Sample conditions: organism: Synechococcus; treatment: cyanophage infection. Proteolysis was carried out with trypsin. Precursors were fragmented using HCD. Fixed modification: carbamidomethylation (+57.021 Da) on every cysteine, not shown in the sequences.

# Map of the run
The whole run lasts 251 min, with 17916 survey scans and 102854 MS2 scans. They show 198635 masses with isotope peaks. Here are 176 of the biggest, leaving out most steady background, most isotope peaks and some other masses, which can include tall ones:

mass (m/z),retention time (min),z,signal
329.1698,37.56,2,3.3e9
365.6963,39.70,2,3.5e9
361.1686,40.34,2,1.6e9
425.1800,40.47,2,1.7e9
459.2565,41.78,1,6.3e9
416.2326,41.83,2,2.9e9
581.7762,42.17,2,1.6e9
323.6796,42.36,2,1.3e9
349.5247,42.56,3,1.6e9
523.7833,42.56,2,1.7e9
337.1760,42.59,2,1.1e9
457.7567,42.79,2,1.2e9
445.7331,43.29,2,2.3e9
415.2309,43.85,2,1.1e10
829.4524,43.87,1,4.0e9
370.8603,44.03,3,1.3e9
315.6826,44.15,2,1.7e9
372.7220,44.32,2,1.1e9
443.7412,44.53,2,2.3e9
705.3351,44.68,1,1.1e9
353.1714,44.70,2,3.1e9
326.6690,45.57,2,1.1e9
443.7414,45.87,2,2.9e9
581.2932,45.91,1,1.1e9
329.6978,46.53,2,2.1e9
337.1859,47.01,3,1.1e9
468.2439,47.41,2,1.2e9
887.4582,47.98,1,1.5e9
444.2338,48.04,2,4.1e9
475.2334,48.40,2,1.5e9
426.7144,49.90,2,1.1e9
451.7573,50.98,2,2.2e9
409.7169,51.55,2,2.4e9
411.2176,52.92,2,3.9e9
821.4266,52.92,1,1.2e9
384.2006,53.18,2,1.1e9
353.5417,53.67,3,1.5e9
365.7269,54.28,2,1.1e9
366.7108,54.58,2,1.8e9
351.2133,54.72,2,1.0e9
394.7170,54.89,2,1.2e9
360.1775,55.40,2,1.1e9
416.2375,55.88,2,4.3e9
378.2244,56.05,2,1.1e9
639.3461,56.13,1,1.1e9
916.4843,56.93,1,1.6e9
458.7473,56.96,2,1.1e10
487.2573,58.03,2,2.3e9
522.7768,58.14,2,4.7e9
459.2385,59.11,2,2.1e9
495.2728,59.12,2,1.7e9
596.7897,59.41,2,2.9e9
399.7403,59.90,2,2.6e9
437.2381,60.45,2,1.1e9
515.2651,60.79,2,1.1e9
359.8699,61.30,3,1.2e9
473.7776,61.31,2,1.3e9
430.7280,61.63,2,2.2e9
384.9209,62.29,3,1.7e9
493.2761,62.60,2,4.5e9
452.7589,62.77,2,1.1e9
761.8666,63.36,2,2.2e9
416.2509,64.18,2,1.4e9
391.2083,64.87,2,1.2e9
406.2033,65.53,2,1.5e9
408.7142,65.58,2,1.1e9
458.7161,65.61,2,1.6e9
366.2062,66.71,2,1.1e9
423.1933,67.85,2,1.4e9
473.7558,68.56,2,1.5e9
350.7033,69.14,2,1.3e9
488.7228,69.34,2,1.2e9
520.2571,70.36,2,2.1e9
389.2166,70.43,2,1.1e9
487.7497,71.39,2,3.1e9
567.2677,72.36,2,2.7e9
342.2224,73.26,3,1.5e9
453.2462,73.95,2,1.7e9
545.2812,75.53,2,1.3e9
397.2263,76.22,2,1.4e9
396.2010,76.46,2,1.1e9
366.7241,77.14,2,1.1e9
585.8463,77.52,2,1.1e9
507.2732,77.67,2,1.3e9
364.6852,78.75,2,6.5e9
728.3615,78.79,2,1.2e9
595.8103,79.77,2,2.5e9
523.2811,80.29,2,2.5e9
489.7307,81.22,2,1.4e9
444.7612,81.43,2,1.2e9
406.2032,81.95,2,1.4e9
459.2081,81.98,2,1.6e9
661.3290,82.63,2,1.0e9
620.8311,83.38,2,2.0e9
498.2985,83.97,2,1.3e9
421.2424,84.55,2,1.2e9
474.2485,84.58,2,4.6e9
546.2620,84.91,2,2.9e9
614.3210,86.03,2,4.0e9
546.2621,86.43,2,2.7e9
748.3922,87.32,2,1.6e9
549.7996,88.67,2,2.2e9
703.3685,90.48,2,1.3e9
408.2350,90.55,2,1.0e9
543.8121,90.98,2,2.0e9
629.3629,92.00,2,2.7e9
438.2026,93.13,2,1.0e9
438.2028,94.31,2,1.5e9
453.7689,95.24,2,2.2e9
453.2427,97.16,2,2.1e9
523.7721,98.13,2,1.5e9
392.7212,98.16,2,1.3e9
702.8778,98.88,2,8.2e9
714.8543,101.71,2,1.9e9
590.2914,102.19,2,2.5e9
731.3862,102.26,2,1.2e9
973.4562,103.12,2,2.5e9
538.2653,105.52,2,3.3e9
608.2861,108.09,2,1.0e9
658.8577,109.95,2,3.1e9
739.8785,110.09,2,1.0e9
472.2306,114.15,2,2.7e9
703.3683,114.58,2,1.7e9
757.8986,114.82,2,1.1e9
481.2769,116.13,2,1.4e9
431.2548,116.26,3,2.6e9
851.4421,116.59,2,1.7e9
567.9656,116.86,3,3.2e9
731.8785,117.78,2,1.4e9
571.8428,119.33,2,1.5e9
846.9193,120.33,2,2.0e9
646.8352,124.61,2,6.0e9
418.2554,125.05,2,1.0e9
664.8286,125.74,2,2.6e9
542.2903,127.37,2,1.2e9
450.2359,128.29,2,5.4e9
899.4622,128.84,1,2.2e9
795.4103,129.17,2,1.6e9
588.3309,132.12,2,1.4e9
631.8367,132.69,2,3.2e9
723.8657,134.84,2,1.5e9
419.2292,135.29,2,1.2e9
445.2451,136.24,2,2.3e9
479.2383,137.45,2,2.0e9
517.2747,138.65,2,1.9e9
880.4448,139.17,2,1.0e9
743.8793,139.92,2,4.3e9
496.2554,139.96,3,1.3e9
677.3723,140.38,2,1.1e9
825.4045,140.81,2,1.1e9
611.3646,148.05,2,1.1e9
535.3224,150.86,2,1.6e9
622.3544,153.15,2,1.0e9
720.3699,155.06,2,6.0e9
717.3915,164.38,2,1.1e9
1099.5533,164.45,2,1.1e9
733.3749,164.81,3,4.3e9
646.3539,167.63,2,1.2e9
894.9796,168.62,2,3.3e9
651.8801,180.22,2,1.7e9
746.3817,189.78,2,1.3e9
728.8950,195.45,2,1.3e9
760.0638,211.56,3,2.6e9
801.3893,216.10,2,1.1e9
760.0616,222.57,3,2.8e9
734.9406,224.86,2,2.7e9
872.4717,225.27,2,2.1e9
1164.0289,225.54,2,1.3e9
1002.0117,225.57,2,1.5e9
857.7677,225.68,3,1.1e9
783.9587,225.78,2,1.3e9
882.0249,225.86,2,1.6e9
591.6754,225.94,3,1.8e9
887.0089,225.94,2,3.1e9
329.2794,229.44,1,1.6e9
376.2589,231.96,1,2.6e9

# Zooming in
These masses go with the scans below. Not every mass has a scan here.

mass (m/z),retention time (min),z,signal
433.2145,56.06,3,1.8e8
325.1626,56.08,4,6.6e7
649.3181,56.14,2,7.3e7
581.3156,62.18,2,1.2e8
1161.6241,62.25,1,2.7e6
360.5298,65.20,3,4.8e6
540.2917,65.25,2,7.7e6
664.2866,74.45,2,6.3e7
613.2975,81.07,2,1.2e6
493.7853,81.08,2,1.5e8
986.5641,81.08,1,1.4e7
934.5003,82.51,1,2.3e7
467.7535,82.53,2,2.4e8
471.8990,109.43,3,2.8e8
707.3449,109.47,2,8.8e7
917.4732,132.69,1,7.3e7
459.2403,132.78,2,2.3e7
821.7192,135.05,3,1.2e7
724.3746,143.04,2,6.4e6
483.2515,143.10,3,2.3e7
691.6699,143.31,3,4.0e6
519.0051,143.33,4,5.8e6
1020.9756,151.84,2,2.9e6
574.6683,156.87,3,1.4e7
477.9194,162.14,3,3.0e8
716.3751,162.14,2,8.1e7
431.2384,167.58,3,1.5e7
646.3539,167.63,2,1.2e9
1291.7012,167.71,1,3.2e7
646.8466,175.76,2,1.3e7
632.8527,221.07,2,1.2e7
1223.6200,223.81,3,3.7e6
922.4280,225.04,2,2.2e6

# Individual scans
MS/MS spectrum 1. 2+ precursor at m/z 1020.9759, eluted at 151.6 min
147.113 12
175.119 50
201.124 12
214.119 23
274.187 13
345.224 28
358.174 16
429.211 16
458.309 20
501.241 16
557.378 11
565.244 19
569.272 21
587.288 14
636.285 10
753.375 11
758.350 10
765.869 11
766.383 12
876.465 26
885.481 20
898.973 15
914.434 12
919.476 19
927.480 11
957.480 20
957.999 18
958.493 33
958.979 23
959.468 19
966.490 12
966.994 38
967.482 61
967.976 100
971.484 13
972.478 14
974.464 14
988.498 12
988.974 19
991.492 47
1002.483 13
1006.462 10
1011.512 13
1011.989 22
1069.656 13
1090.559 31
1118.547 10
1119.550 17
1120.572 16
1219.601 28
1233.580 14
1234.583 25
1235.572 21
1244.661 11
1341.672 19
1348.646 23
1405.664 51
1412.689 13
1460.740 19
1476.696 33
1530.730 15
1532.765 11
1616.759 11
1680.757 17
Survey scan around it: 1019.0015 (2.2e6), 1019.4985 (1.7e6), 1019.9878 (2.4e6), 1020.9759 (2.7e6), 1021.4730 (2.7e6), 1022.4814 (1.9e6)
Putative IDs:
#1 AAAFGM(ox)AGEEVDGM(ox)DVLAVR [very high]
Fragment ions: 175.119 y(1), 214.119 b(3), 274.187 y(2), 345.224 y(3), 458.309 y(4), 557.378 y(5), 565.244 b(6), 636.285 b(7), 758.350 b(9)-CH4SO, 876.465 y(8), 974.464 y(9)-NH3, 988.974 prec-CH4SO²⁺, 991.492 y(9), 1090.559 y(10), 1219.601 y(11), 1341.672 y(13)-CH4SO, 1348.646 y(12), 1405.664 y(13), 1476.696 y(14), 1616.759 y(16)-CH4SO, 1680.757 y(16)

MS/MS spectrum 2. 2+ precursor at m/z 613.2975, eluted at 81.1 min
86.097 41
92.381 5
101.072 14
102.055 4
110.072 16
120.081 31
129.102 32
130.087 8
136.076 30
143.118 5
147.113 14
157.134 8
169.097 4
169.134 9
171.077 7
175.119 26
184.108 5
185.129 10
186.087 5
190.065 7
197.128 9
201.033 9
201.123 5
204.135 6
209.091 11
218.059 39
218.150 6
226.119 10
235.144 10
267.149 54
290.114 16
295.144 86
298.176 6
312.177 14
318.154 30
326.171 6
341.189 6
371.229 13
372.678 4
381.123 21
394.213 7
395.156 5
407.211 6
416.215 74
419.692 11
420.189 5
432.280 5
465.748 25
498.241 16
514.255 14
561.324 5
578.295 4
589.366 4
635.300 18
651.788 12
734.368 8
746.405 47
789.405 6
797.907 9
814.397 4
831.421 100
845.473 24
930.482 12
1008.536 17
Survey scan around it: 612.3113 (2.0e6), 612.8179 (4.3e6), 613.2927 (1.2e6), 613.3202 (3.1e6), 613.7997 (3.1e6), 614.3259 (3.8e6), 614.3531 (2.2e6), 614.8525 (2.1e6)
Putative IDs:
#1 GCYVGQETLAK [very high]
Fragment ions: 86.097 imm L/I, 101.072 imm Q, 102.055 imm E, 129.102 y(1)-H2O, 130.087 y(1)-NH3, 136.076 imm Y, 147.113 y(1), 190.065 a(2), 201.123 y(2)-NH3, 218.059 b(2), 218.150 y(2), 381.123 b(3), 432.280 y(4), 561.324 y(5), 746.405 y(7), 845.473 y(8), 1008.536 y(9)

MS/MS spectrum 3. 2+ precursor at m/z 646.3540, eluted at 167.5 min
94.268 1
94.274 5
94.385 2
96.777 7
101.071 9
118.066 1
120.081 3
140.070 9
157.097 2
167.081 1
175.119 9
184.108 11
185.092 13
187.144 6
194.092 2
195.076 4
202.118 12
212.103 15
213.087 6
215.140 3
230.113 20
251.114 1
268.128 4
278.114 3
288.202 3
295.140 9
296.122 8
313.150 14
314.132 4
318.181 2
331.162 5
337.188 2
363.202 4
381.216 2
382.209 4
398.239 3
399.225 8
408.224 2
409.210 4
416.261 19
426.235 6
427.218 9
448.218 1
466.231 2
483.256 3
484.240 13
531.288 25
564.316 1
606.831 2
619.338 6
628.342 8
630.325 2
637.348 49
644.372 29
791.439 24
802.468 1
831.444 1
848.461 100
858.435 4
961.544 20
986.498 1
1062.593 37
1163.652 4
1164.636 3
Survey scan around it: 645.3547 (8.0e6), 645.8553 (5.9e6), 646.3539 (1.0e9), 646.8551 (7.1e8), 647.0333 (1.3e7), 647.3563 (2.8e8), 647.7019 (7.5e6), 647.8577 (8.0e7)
Putative IDs:
#1 QTTLGFIDQLR [very high]
Fragment ions: 101.071 a(1), 120.081 imm F, 175.119 y(1), 187.144 int TL-CO, 202.118 a(2), 212.103 b(2)-H2O, 213.087 b(2)-NH3, 215.140 int TL, 230.113 b(2), 288.202 y(2), 313.150 b(3)-H2O, 314.132 b(3)-NH3, 318.181 int LGF, 331.162 b(3), 416.261 y(3), 426.235 b(4)-H2O, 427.218 b(4)-NH3, 483.256 b(5)-H2O, 484.240 b(5)-NH3, 531.288 y(4), 630.325 b(6)-H2O, 637.348 prec-H2O²⁺, 644.372 y(5), 791.439 y(6), 848.461 y(7), 858.435 b(8)-H2O, 961.544 y(8), 986.498 b(9)-H2O, 1062.593 y(9)

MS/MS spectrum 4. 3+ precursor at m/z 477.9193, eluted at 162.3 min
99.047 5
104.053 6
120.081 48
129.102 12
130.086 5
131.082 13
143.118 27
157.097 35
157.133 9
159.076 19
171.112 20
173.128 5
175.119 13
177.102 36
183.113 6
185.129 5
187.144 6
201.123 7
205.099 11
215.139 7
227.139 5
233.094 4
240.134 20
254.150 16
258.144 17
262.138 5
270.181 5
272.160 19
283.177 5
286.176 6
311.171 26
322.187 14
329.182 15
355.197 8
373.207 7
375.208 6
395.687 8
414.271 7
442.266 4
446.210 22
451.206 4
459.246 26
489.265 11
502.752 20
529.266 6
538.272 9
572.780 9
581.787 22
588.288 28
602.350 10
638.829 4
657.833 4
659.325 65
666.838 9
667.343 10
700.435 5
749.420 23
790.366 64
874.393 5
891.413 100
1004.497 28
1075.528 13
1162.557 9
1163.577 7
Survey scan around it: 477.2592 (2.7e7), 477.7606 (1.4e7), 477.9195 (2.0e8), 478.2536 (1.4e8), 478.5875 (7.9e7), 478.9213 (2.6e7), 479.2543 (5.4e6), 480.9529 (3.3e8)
Putative IDs:
#1 VGLSALTMAEHFR [very high]
Fragment ions: 104.053 imm M, 120.081 imm F, 129.102 a(2), 131.082 int SA-CO, 143.118 int GL-CO, 157.097 b(2), 157.133 int AL-CO, 159.076 int SA, 171.112 int GL, 173.128 int LS-CO, 175.119 y(1), 183.113 int LS-H2O, 185.129 int AL, 187.144 int LT-CO, 201.123 int LS, 205.099 int TM-CO, 215.139 int LT, 233.094 int TM, 240.134 int GLS-H2O, 254.150 int LSA-H2O, 258.144 int GLS, 270.181 b(3), 272.160 int LSA, 286.176 int ALT, 322.187 y(2), 329.182 int GLSA, 373.207 int SALT, 395.687 y(6)²⁺, 446.210 y(7)²⁺, 459.246 y(3), 502.752 y(8)²⁺, 529.266 y(9)-H2O²⁺, 538.272 y(9)²⁺, 572.780 y(10)-H2O²⁺, 581.787 y(10)²⁺, 588.288 y(4), 657.833 y(12)-H2O²⁺, 659.325 y(5), 666.838 y(12)²⁺, 667.343 y(12)²⁺+i, 790.366 y(6), 874.393 y(7)-NH3, 891.413 y(7), 1004.497 y(8), 1075.528 y(9), 1162.557 y(10)

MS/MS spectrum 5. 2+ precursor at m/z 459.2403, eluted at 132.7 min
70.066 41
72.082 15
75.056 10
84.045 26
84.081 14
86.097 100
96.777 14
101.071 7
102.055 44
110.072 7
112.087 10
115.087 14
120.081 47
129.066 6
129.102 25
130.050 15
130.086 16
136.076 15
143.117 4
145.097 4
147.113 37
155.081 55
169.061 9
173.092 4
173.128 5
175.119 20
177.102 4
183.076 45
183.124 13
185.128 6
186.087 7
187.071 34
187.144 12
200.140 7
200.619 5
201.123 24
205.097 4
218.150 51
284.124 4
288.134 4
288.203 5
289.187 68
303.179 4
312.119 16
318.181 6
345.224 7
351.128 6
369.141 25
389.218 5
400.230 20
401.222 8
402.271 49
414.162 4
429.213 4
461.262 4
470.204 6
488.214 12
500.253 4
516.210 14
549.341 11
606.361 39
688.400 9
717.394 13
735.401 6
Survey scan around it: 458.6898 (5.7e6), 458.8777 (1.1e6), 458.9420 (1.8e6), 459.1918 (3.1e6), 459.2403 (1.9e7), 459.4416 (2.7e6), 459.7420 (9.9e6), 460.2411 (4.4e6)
Putative IDs:
#1 (pyro)-QAEGFLAAK [very high]
Fragment ions: 84.045 a(1), 84.081 imm K-NH3, 86.097 imm L/I, 101.071 imm Q, 102.055 imm E, 120.081 imm F, 129.102 y(1)-H2O, 130.086 y(1)-NH3, 147.113 y(1), 155.081 a(2), 169.061 int EG-H2O, 177.102 int GF-CO, 183.076 b(2), 185.128 int LA, 187.071 int EG, 200.140 y(2)-H2O, 201.123 y(2)-NH3, 205.097 int GF, 218.150 y(2), 284.124 a(3), 289.187 y(3), 312.119 b(3), 318.181 int GFL, 351.128 b(4)-H2O, 369.141 b(4), 389.218 int GFLA, 402.271 y(4), 488.214 a(5), 516.210 b(5), 549.341 y(5), 606.361 y(6), 717.394 y(7)-H2O, 735.401 y(7)

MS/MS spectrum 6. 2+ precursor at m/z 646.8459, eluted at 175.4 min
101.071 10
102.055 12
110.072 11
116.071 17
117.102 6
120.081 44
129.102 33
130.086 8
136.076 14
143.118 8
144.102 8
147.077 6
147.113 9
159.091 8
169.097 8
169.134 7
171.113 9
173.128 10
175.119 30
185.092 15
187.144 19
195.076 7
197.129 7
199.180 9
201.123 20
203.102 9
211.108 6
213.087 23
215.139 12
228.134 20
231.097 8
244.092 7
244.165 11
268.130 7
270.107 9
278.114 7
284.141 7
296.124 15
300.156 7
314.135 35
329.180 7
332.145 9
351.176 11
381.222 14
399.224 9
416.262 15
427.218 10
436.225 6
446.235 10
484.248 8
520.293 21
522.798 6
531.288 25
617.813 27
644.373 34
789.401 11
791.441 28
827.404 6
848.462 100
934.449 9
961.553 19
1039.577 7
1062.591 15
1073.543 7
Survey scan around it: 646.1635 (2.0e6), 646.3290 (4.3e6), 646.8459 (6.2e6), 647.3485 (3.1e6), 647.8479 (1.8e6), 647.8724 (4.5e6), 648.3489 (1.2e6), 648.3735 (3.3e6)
Against scan 3, this peptide measures about 0.98 Da heavier. The peaks in common include scan 3's y(1), y(3), y(4), y(5), y(6), y(7), y(8) and y(9). Shifted by that mass: that scan's b(2) to 231.097, b(3) to 332.145.
Putative IDs:
#1 Q(deam)TTLGFIDQLR [very high]
Fragment ions: 101.071 imm Q, 102.055 a(1), 120.081 imm F, 143.118 int LG-CO, 171.113 int LG, 175.119 y(1), 187.144 int TL-CO, 197.129 int TL-H2O, 203.102 a(2), 213.087 b(2)-H2O, 215.139 int TL, 231.097 b(2), 244.092 int DQ, 314.135 b(3)-H2O, 332.145 b(3), 416.262 y(3), 427.218 b(4)-H2O, 522.798 y(9)-H2O²⁺, 531.288 y(4), 644.373 y(5), 791.441 y(6), 848.462 y(7), 961.553 y(8), 1062.591 y(9)

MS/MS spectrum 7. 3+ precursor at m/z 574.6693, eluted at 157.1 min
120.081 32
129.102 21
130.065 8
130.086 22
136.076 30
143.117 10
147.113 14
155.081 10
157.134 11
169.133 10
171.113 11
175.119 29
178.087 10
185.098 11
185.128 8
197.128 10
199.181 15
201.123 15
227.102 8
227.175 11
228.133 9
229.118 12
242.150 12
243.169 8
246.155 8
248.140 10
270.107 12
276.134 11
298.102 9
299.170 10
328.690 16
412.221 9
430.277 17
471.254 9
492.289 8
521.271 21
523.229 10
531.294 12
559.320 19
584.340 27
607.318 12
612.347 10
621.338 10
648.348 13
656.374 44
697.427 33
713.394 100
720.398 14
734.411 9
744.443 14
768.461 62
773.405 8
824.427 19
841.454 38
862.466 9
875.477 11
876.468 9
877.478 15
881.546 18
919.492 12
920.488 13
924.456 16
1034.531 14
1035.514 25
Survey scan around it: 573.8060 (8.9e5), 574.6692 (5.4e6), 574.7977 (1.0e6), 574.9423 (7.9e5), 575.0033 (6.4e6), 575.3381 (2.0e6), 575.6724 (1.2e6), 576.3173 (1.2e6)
Putative IDs:
#1 KGDGILLALQGPEALAR [very high]
Fragment ions: 143.117 int GI-CO, 155.081 int GP, 157.134 int LA-CO, 171.113 int GI, 175.119 y(1), 185.128 int LA, 199.181 int IL-CO, 227.102 int PE, 227.175 int IL, 242.150 int LQ, 246.155 y(2), 299.170 int LQG, 328.690 y(6)²⁺, 412.221 y(8)-H2O²⁺, 430.277 y(4), 471.254 b(5), 559.320 y(5), 584.340 b(6), 656.374 y(6), 697.427 b(7), 713.394 y(7), 768.461 b(8), 824.427 y(8)-NH3, 841.454 y(8), 881.546 b(9)

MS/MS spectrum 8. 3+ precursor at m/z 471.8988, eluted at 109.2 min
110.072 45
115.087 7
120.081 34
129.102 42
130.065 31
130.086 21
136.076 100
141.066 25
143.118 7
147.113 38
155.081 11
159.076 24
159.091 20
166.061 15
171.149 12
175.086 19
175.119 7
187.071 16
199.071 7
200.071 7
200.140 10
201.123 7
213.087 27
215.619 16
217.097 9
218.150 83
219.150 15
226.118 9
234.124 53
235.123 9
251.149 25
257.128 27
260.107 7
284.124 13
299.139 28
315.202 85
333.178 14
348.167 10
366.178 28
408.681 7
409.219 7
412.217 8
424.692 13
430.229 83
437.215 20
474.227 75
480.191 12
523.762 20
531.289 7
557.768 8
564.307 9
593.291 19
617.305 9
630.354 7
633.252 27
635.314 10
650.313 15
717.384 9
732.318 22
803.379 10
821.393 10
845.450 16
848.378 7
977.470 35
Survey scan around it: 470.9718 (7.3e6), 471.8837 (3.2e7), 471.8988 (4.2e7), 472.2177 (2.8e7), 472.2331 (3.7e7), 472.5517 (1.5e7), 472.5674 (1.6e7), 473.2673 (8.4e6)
Putative IDs:
#1 ADIHPTWYPDAK [very high]
Fragment ions: 110.072 imm H, 129.102 y(1)-H2O, 130.086 y(1)-NH3, 136.076 imm Y, 147.113 y(1), 159.076 a(2), 159.091 imm W, 187.071 b(2), 200.140 y(2)-H2O, 201.123 y(2)-NH3, 213.087 int PD, 215.619 y(4)²⁺, 218.150 y(2), 251.149 int IH, 284.124 int PDA, 333.178 y(3), 366.178 int DIH, 409.219 a(4), 412.217 y(4)-H2O, 430.229 y(4), 437.215 b(4), 557.768 y(9)²⁺, 593.291 y(5), 617.305 b(6)-H2O, 635.314 b(6), 803.379 b(7)-H2O, 821.393 b(7), 977.470 y(8)

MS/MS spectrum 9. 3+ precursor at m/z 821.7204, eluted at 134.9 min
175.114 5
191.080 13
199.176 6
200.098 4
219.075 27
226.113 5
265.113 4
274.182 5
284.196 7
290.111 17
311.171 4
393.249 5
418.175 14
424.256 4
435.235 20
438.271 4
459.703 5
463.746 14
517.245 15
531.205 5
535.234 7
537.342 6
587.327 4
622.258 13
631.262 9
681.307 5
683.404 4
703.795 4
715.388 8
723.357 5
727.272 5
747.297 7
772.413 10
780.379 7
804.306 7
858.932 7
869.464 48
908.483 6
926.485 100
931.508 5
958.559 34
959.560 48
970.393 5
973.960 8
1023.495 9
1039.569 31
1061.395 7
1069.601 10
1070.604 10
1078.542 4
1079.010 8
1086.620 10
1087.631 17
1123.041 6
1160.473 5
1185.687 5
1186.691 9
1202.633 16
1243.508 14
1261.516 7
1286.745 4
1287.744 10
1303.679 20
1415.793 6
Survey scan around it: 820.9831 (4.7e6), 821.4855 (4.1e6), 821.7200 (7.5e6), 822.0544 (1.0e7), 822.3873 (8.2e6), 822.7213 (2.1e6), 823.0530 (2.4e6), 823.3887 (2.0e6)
Putative IDs:
#1 MAAQ(deam)VEDGPCVTYIGPGGAGHFVK picked at isotope +1 [moderate]
#2 MAAQVEDGPCVTYIGPGGAGHFVK picked at isotope +2 [very low]
A deamidated peptide is hard to tell from a heavier isotope of the unmodified one.
Fragment ions, assuming the first: 393.249 y(3), 435.235 y(9)²⁺, 463.746 y(10)²⁺, 587.327 y(5), 715.388 y(7), 772.413 y(8), 858.932 y(17)²⁺, 869.464 y(9), 926.485 y(10), 1039.569 y(11), 1202.633 y(12), 1243.508 b(12)-NH3, 1303.679 y(13)

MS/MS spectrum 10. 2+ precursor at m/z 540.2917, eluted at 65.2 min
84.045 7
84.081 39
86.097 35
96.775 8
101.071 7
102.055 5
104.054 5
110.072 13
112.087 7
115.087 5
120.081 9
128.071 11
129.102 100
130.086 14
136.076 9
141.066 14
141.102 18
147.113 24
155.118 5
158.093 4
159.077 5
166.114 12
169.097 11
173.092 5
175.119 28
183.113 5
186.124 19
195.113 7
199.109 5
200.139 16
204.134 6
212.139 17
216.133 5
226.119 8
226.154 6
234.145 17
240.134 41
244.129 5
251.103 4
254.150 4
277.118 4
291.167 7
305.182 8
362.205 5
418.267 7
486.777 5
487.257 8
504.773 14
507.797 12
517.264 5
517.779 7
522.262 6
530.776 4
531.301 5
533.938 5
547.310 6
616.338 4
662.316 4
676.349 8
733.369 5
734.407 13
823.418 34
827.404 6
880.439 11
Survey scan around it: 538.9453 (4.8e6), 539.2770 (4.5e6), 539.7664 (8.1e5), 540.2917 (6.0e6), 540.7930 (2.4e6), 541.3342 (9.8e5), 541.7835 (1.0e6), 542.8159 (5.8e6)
Putative IDs:
#1 KAGFEELTGK [very high]
Fragment ions: 84.045 imm E-H2O, 84.081 imm K-NH3, 86.097 imm L/I, 102.055 imm E, 120.081 imm F, 129.102 y(1)-H2O, 130.086 y(1)-NH3, 147.113 y(1), 183.113 b(2)-NH3, 186.124 y(2)-H2O, 200.139 b(2), 204.134 y(2), 240.134 b(3)-NH3, 305.182 y(3), 418.267 y(4), 547.310 y(5), 662.316 b(6), 676.349 y(6), 823.418 y(7), 880.439 y(8)

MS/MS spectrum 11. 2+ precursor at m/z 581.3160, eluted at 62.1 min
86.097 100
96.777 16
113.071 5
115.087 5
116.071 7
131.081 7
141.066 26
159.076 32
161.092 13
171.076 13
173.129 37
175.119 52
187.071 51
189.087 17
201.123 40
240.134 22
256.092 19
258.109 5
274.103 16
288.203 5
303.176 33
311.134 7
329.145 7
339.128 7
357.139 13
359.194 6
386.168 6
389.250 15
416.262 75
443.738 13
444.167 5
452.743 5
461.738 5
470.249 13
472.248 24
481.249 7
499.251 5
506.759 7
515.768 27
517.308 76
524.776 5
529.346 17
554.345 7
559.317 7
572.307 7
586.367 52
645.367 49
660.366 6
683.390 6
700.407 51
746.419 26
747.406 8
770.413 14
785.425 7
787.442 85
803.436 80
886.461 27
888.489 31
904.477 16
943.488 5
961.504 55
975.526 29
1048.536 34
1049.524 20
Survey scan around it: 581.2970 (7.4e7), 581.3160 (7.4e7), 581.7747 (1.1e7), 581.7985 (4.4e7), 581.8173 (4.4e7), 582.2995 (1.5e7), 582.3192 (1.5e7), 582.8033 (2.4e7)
Putative IDs:
#1 LSGTGTQGATLR [very high]
Fragment ions: 86.097 imm L/I, 131.081 int GT-CO, 141.066 int GT-H2O, 159.076 int GT, 173.129 a(2), 175.119 y(1), 201.123 b(2), 240.134 b(3)-H2O, 288.203 y(2), 359.194 b(4), 389.250 y(3), 443.738 y(9)-H2O²⁺, 452.743 y(9)²⁺, 472.248 y(10)-H2O²⁺, 481.249 y(10)²⁺, 499.251 b(6)-H2O, 515.768 y(11)-H2O²⁺, 517.308 y(5), 524.776 y(11)²⁺, 572.307 prec-H2O²⁺, 645.367 y(6), 746.419 y(7), 785.425 y(8)-H2O, 803.436 y(8), 886.461 y(9)-H2O, 904.477 y(9), 943.488 y(10)-H2O, 961.504 y(10), 1048.536 y(11)

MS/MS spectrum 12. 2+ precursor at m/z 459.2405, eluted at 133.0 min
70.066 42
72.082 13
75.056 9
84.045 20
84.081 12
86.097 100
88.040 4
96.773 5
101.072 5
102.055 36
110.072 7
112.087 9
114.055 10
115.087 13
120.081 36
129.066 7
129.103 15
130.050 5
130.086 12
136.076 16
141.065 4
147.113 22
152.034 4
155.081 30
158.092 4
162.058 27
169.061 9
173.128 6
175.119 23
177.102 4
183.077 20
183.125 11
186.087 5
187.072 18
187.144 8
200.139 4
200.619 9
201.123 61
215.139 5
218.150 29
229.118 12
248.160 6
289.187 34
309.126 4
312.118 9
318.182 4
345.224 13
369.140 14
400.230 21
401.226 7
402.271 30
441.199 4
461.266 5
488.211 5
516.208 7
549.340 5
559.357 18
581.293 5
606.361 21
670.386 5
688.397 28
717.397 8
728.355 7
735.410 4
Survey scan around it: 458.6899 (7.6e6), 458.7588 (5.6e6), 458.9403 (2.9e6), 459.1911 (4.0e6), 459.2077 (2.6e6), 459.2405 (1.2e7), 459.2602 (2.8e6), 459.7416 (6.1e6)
Same precursor as scan 5 and at about the same time. Recurring here: that scan's b(5), y(1), y(2), y(3), y(4), y(5), y(6) and y(7).
Putative IDs:
#1 (pyro)-QAEGFLAAK [very high]
Fragment ions: 84.045 a(1), 84.081 imm K-NH3, 86.097 imm L/I, 101.072 imm Q, 102.055 imm E, 120.081 imm F, 129.103 y(1)-H2O, 130.086 y(1)-NH3, 147.113 y(1), 155.081 a(2), 169.061 int EG-H2O, 183.077 b(2), 187.072 int EG, 200.139 y(2)-H2O, 201.123 y(2)-NH3, 218.150 y(2), 289.187 y(3), 312.118 b(3), 318.182 int GFL, 369.140 b(4), 402.271 y(4), 488.211 a(5), 516.208 b(5), 549.340 y(5), 606.361 y(6), 717.397 y(7)-H2O, 735.410 y(7)

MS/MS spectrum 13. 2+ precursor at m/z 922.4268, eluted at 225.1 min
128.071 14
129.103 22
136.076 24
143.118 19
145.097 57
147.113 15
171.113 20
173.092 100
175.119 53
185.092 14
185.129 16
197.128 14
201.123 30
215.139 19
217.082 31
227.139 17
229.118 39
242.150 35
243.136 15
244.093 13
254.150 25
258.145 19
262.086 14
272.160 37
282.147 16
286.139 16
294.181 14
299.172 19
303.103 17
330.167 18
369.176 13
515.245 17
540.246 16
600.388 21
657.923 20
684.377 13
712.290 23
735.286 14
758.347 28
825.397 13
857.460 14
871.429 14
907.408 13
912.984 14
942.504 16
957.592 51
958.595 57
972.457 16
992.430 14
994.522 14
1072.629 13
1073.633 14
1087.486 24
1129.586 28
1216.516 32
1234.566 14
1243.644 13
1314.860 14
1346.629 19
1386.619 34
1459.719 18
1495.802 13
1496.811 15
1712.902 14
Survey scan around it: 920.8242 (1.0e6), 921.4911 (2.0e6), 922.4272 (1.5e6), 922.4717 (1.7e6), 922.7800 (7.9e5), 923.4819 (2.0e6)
Putative IDs:
#1 TDIQGIEDFLGDMDFK [very high]
Fragment ions: 129.103 y(1)-H2O, 147.113 y(1), 217.082 b(2), 294.181 y(2), 330.167 b(3), 515.245 b(5), 540.246 y(4), 712.290 y(6), 825.397 y(7), 972.457 y(8), 1087.486 y(9), 1216.516 y(10), 1386.619 y(12)

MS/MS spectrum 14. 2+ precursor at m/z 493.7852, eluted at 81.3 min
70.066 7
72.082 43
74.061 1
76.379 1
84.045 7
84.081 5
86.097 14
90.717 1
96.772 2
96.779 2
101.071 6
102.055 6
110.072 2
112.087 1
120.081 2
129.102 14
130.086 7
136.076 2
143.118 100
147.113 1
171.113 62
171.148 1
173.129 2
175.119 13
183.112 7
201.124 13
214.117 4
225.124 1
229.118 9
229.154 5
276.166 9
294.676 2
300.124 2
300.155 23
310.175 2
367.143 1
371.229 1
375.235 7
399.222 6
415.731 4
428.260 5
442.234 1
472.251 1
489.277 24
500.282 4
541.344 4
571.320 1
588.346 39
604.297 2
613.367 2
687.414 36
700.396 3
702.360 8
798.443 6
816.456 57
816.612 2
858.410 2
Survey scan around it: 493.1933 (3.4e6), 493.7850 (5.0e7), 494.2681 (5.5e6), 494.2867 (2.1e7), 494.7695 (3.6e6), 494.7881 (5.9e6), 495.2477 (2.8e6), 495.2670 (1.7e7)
Putative IDs:
#1 AVEVVNVTR [very high]
Fragment ions: 72.082 imm V, 74.061 imm T, 84.045 imm E-H2O, 102.055 imm E, 112.087 imm R-NH3, 143.118 a(2), 171.113 b(2), 173.129 int VT-CO, 175.119 y(1), 183.112 int VT-H2O, 201.124 int VT, 214.117 int VN, 229.118 int VE, 276.166 y(2), 294.676 y(5)²⁺, 300.155 b(3), 371.229 a(4), 375.235 y(3), 399.222 b(4), 472.251 y(4)-NH3, 489.277 y(4), 571.320 y(5)-NH3, 588.346 y(5), 687.414 y(6), 798.443 y(7)-H2O, 816.456 y(7)

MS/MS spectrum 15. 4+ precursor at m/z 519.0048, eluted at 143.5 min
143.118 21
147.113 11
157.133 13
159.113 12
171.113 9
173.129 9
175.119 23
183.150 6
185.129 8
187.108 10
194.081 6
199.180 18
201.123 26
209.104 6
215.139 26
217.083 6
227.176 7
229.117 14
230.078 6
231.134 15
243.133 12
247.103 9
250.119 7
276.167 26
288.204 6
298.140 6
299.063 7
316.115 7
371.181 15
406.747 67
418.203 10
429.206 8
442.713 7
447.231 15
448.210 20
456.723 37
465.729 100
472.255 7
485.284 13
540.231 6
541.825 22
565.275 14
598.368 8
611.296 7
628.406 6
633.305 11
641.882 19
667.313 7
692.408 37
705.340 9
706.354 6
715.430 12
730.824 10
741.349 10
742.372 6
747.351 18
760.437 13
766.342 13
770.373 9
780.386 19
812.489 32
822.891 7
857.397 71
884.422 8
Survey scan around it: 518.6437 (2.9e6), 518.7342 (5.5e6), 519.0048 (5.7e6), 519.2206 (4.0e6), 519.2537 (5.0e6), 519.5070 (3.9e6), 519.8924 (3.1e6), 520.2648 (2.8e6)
Putative IDs:
#1 IESVIAHEYFHNWTGNR [high]
Fragment ions: 175.119 y(1), 215.139 a(2), 243.133 b(2), 442.713 y(7)²⁺, 447.231 y(4), 633.305 y(5), 730.824 y(11)²⁺, 747.351 y(6), 766.342 y(12)²⁺, 822.891 y(13)²⁺, 884.422 y(7)

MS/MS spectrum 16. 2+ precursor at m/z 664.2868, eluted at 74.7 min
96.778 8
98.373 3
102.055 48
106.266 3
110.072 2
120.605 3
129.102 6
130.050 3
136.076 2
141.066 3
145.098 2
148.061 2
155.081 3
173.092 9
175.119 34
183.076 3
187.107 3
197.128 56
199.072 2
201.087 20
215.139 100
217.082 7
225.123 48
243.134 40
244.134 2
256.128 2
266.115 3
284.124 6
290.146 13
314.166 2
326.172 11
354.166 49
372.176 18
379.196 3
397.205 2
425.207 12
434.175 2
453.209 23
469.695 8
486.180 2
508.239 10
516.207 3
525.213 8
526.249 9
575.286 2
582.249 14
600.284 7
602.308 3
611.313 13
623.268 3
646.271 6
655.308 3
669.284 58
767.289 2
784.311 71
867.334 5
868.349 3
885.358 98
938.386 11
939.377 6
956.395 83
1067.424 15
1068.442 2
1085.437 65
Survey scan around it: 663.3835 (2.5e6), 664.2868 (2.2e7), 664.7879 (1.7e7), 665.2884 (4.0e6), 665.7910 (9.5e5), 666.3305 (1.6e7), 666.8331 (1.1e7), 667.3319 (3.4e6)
Putative IDs:
#1 ELEATDSEYDR [very high]
Fragment ions: 102.055 a(1), 136.076 imm Y, 145.098 int AT-CO, 155.081 int AT-H2O, 173.092 int AT, 175.119 y(1), 183.076 int EA-H2O, 199.072 int TD-H2O, 201.087 int EA, 215.139 a(2), 217.082 int TD, 225.123 b(2)-H2O, 243.134 b(2), 290.146 y(2), 354.166 b(3)-H2O, 372.176 b(3), 425.207 b(4)-H2O, 434.175 y(7)-H2O²⁺, 453.209 y(3), 469.695 y(8)-H2O²⁺, 526.249 b(5)-H2O, 582.249 y(4), 669.284 y(5), 767.289 y(6)-NH3, 784.311 y(6), 885.358 y(7), 938.386 y(8)-H2O, 939.377 y(8)-NH3, 956.395 y(8), 1067.424 y(9)-H2O, 1085.437 y(9)

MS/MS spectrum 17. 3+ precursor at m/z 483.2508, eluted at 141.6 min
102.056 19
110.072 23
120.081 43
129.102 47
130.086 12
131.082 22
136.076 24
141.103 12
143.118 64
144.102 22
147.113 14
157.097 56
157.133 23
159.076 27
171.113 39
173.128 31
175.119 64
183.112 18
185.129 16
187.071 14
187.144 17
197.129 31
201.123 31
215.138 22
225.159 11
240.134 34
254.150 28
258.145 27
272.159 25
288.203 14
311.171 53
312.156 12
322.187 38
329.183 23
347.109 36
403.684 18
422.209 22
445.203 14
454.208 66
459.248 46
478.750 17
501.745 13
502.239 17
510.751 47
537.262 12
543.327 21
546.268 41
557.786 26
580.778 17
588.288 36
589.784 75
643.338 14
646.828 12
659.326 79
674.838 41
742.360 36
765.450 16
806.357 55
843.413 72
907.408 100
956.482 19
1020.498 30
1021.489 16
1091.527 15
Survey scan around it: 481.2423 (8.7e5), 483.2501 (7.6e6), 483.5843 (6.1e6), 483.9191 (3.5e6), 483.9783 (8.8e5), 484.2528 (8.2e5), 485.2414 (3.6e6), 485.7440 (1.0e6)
Relative to scan 4, the neutral mass is about 15.99 Da heavier. Recurring here: scan 4's b(2), y(1), y(2), y(3), y(4) and y(5). Moved by the same mass, divided by the ion's charge: that scan's y(6) to 806.357, y(6)²⁺ to 403.684, y(7) to 907.408, y(7)²⁺ to 454.208, y(8) to 1020.498.
Putative IDs:
#1 VGLSALTM(ox)AEHFR [very high]
Fragment ions: 102.056 imm E, 110.072 imm H, 120.081 imm F, 129.102 a(2), 131.082 int SA-CO, 143.118 int GL-CO, 157.097 b(2), 157.133 int AL-CO, 159.076 int SA, 171.113 int GL, 173.128 int LS-CO, 175.119 y(1), 183.112 int LS-H2O, 185.129 int AL, 187.144 int LT-CO, 197.129 int LT-H2O, 201.123 int LS, 215.138 int LT, 240.134 int GLS-H2O, 254.150 int LSA-H2O, 258.145 int GLS, 272.159 int LSA, 322.187 y(2), 329.183 int GLSA, 403.684 y(6)²⁺, 422.209 y(7)-CH4SO²⁺, 445.203 y(7)-H2O²⁺, 454.208 y(7)²⁺, 459.248 y(3), 478.750 y(8)-CH4SO²⁺, 501.745 y(8)-H2O²⁺, 502.239 y(8)-NH3²⁺, 510.751 y(8)²⁺, 537.262 y(9)-H2O²⁺, 546.268 y(9)²⁺, 557.786 y(10)-CH4SO²⁺, 580.778 y(10)-H2O²⁺, 588.288 y(4), 589.784 y(10)²⁺, 659.326 y(5), 674.838 y(12)²⁺, 742.360 y(6)-CH4SO, 806.357 y(6), 843.413 y(7)-CH4SO, 907.408 y(7), 1020.498 y(8), 1091.527 y(9)

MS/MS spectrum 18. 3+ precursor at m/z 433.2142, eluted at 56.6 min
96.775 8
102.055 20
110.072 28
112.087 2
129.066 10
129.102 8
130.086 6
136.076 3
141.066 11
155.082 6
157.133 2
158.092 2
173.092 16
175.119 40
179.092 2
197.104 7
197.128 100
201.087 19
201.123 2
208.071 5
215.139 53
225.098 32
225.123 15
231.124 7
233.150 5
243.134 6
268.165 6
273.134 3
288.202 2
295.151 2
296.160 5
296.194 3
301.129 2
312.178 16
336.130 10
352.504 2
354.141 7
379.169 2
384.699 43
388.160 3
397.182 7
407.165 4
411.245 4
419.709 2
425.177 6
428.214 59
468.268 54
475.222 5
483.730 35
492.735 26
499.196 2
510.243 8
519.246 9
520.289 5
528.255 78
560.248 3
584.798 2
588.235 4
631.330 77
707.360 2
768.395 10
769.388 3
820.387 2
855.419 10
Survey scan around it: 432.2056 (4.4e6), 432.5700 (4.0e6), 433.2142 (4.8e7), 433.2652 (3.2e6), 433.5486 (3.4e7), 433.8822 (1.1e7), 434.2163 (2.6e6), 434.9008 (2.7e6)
Putative IDs:
#1 ELAESHYGVHR [very high]
Fragment ions: 102.055 a(1), 110.072 imm H, 112.087 imm R-NH3, 136.076 imm Y, 158.092 y(1)-NH3, 173.092 int AE-CO, 175.119 y(1), 197.104 int SH-CO, 201.087 int AE, 215.139 a(2), 225.098 int SH, 225.123 b(2)-H2O, 243.134 b(2), 273.134 int HY-CO, 295.151 y(2)-NH3, 296.160 b(3)-H2O, 301.129 int HY, 312.178 y(2), 336.130 int ESH-H2O, 352.504 y(9)³⁺, 354.141 int ESH, 384.699 y(6)²⁺, 388.160 int SHY, 411.245 y(3), 425.177 int AESH, 428.214 y(7)²⁺, 468.268 y(4), 483.730 y(8)-H2O²⁺, 492.735 y(8)²⁺, 519.246 y(9)-H2O²⁺, 528.255 y(9)²⁺, 584.798 y(10)²⁺, 631.330 y(5), 768.395 y(6), 855.419 y(7)

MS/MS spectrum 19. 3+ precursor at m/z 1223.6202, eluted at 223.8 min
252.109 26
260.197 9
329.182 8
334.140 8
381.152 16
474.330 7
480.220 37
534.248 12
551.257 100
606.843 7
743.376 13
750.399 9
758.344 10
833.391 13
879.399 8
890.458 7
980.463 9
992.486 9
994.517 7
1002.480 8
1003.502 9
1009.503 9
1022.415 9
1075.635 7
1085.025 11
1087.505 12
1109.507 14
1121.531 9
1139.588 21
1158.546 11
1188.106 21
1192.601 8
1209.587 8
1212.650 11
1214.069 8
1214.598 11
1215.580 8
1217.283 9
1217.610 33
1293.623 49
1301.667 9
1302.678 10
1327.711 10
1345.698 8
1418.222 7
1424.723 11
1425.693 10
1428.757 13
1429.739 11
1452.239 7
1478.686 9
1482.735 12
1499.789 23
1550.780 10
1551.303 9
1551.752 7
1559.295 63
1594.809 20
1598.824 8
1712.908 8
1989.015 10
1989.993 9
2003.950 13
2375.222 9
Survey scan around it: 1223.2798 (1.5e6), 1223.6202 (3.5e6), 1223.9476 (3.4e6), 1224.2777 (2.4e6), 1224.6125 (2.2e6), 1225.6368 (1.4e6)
Putative IDs:
#1 HNEVAPGQFEIAPFFEAANVASDHQQLLM(ox)TVLK picked at isotope +1 [high]
#2 HNEVAPGQFEIAPFFEAANVASDH(ox)QQLLMTVLK picked at isotope +1 [very low]
Too few site-determining ions to place the modification firmly.
Fragment ions, assuming the first: 252.109 b(2), 260.197 y(2), 381.152 b(3), 480.220 b(4), 551.257 b(5), 750.399 y(13)²⁺, 833.391 b(8), 980.463 b(9), 1085.025 b(20)²⁺, 1109.507 b(10), 1139.588 y(20)²⁺, 1188.106 y(21)²⁺, 1217.283 prec-H2O³⁺, 1217.610 prec-NH3³⁺, 1293.623 b(12), 1418.222 y(25)²⁺, 1428.757 y(12), 1499.789 y(13), 1550.780 y(28)-NH3²⁺, 1559.295 y(28)²⁺, 1594.809 y(29)²⁺, 1712.908 y(15), 2375.222 y(21)

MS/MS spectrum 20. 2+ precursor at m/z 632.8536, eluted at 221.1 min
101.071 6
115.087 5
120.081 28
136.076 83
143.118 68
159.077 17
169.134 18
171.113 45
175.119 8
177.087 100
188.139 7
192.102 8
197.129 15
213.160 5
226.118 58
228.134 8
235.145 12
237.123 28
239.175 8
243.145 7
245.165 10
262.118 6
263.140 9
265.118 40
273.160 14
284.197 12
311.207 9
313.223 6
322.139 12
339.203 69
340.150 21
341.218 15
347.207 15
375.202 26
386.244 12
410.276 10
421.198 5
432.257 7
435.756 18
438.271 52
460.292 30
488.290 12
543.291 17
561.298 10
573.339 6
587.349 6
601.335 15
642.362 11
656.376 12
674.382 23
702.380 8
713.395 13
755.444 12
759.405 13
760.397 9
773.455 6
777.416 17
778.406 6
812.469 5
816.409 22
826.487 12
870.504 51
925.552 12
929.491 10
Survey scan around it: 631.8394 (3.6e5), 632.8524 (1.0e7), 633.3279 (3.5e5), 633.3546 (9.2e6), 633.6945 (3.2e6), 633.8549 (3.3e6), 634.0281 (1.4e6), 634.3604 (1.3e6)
Putative IDs:
#1 GILGFPQIVYTG [very high]
Fragment ions: 101.071 imm Q, 120.081 imm F, 136.076 imm Y, 143.118 a(2), 159.077 y(2)-H2O, 171.113 b(2), 177.087 y(2), 284.197 b(3), 313.223 a(4), 322.139 y(3)-H2O, 339.203 int PQI, 340.150 y(3), 341.218 b(4), 438.271 int PQIV, 460.292 a(5), 488.290 b(5), 601.335 int PQIVY, 702.380 int PQIVYT, 713.395 b(7), 759.405 y(7)-H2O, 777.416 y(7), 826.487 b(8), 925.552 b(9)

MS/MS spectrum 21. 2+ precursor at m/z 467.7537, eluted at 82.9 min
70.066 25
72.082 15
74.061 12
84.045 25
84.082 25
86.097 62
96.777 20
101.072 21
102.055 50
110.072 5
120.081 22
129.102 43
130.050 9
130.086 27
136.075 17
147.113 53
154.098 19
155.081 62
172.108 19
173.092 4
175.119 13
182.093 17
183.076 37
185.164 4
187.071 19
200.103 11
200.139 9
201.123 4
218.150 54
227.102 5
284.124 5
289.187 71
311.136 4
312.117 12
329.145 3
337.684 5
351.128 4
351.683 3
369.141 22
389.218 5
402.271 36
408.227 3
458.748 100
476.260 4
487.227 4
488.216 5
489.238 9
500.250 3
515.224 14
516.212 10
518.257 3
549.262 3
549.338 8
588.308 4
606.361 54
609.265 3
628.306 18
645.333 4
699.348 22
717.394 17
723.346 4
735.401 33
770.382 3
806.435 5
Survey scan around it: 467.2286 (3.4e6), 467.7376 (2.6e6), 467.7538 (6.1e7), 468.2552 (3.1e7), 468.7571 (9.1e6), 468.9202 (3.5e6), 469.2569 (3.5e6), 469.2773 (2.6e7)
Compared with scan 12, the neutral mass is about 17.03 Da heavier. The peaks in common include scan 12's y(1), y(2), y(3), y(4), y(5), y(6) and y(7). Moved by the same mass: scan 12's b(2) to 200.103, b(3) to 329.145.
Putative IDs:
#1 QAEGFLAAK [very high]
Fragment ions: 84.045 imm E-H2O, 84.082 imm K-NH3, 86.097 imm L/I, 101.072 a(1), 102.055 imm E, 120.081 imm F, 129.102 y(1)-H2O, 130.086 y(1)-NH3, 147.113 y(1), 172.108 a(2), 182.093 b(2)-H2O, 183.076 b(2)-NH3, 187.071 int EG, 200.103 b(2), 200.139 y(2)-H2O, 201.123 y(2)-NH3, 218.150 y(2), 289.187 y(3), 311.136 b(3)-H2O, 312.117 b(3)-NH3, 329.145 b(3), 369.141 b(4)-NH3, 389.218 int GFLA, 402.271 y(4), 458.748 prec-H2O²⁺, 515.224 b(5)-H2O, 516.212 b(5)-NH3, 549.338 y(5), 606.361 y(6), 628.306 b(6)-H2O, 699.348 b(7)-H2O, 717.394 y(7)-H2O, 735.401 y(7), 770.382 b(8)-H2O, 806.435 y(8)

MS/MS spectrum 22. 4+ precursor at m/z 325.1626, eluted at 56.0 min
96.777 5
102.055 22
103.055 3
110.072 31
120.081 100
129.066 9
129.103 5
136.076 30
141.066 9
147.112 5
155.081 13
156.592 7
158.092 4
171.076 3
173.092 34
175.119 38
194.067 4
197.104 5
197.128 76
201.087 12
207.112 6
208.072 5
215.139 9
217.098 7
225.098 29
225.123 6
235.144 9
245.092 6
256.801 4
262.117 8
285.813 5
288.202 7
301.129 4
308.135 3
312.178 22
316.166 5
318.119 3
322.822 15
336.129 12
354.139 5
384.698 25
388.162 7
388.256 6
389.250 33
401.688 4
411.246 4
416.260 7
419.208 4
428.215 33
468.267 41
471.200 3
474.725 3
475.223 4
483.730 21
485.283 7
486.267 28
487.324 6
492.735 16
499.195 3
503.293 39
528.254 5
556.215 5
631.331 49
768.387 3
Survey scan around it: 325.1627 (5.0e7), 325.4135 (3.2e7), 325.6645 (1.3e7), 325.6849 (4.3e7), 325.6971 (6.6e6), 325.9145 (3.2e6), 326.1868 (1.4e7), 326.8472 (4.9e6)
Same neutral mass as scan 18, at another charge. Shared peaks include that scan's y(3), y(4), y(5), y(6), y(6)²⁺, y(7)²⁺, y(8)²⁺ and y(9)²⁺.
Putative IDs:
#1 ELAESHYGVHR [very high]
Fragment ions: 102.055 a(1), 110.072 imm H, 136.076 imm Y, 156.592 y(2)²⁺, 158.092 y(1)-NH3, 173.092 int AE-CO, 175.119 y(1), 197.104 int SH-CO, 201.087 int AE, 215.139 a(2), 225.098 int SH, 225.123 b(2)-H2O, 256.801 y(6)³⁺, 285.813 y(7)³⁺, 301.129 int HY, 312.178 y(2), 316.166 y(5)²⁺, 336.129 int ESH-H2O, 354.139 int ESH, 384.698 y(6)²⁺, 388.162 int SHY, 411.246 y(3), 419.208 y(7)-H2O²⁺, 428.215 y(7)²⁺, 468.267 y(4), 483.730 y(8)-H2O²⁺, 492.735 y(8)²⁺, 528.254 y(9)²⁺, 631.331 y(5), 768.387 y(6)

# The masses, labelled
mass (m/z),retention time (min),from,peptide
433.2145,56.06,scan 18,ELAESHYGVHR
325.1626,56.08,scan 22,ELAESHYGVHR
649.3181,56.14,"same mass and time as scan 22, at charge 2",ELAESHYGVHR
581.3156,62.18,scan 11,LSGTGTQGATLR
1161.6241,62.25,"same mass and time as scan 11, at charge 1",LSGTGTQGATLR
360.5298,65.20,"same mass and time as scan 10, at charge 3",KAGFEELTGK
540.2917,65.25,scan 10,KAGFEELTGK
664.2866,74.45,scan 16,ELEATDSEYDR
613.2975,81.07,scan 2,GCYVGQETLAK
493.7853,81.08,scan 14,AVEVVNVTR
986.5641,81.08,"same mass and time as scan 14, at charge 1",AVEVVNVTR
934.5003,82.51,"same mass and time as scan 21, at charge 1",QAEGFLAAK
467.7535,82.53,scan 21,QAEGFLAAK
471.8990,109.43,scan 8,ADIHPTWYPDAK
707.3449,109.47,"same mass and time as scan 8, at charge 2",ADIHPTWYPDAK
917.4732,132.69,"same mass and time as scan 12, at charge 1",(pyro)-QAEGFLAAK
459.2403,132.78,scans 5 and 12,(pyro)-QAEGFLAAK
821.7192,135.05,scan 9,MAAQ(deam)VEDGPCVTYIGPGGAGHFVK picked at isotope +1 (uncertain)
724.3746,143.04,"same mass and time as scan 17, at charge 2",VGLSALTM(ox)AEHFR
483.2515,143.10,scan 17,VGLSALTM(ox)AEHFR
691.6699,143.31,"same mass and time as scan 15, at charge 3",IESVIAHEYFHNWTGNR
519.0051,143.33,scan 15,IESVIAHEYFHNWTGNR
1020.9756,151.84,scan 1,AAAFGM(ox)AGEEVDGM(ox)DVLAVR
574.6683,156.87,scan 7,KGDGILLALQGPEALAR
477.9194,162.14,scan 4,VGLSALTMAEHFR
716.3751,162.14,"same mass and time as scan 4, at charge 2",VGLSALTMAEHFR
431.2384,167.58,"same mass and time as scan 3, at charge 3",QTTLGFIDQLR
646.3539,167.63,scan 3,QTTLGFIDQLR
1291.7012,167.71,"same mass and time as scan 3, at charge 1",QTTLGFIDQLR
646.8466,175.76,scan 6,Q(deam)TTLGFIDQLR
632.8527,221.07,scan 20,GILGFPQIVYTG
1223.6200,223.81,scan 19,HNEVAPGQFEIAPFFEAANVASDHQQLLM(ox)TVLK picked at isotope +1 (site uncertain)
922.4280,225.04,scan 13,TDIQGIEDFLGDMDFK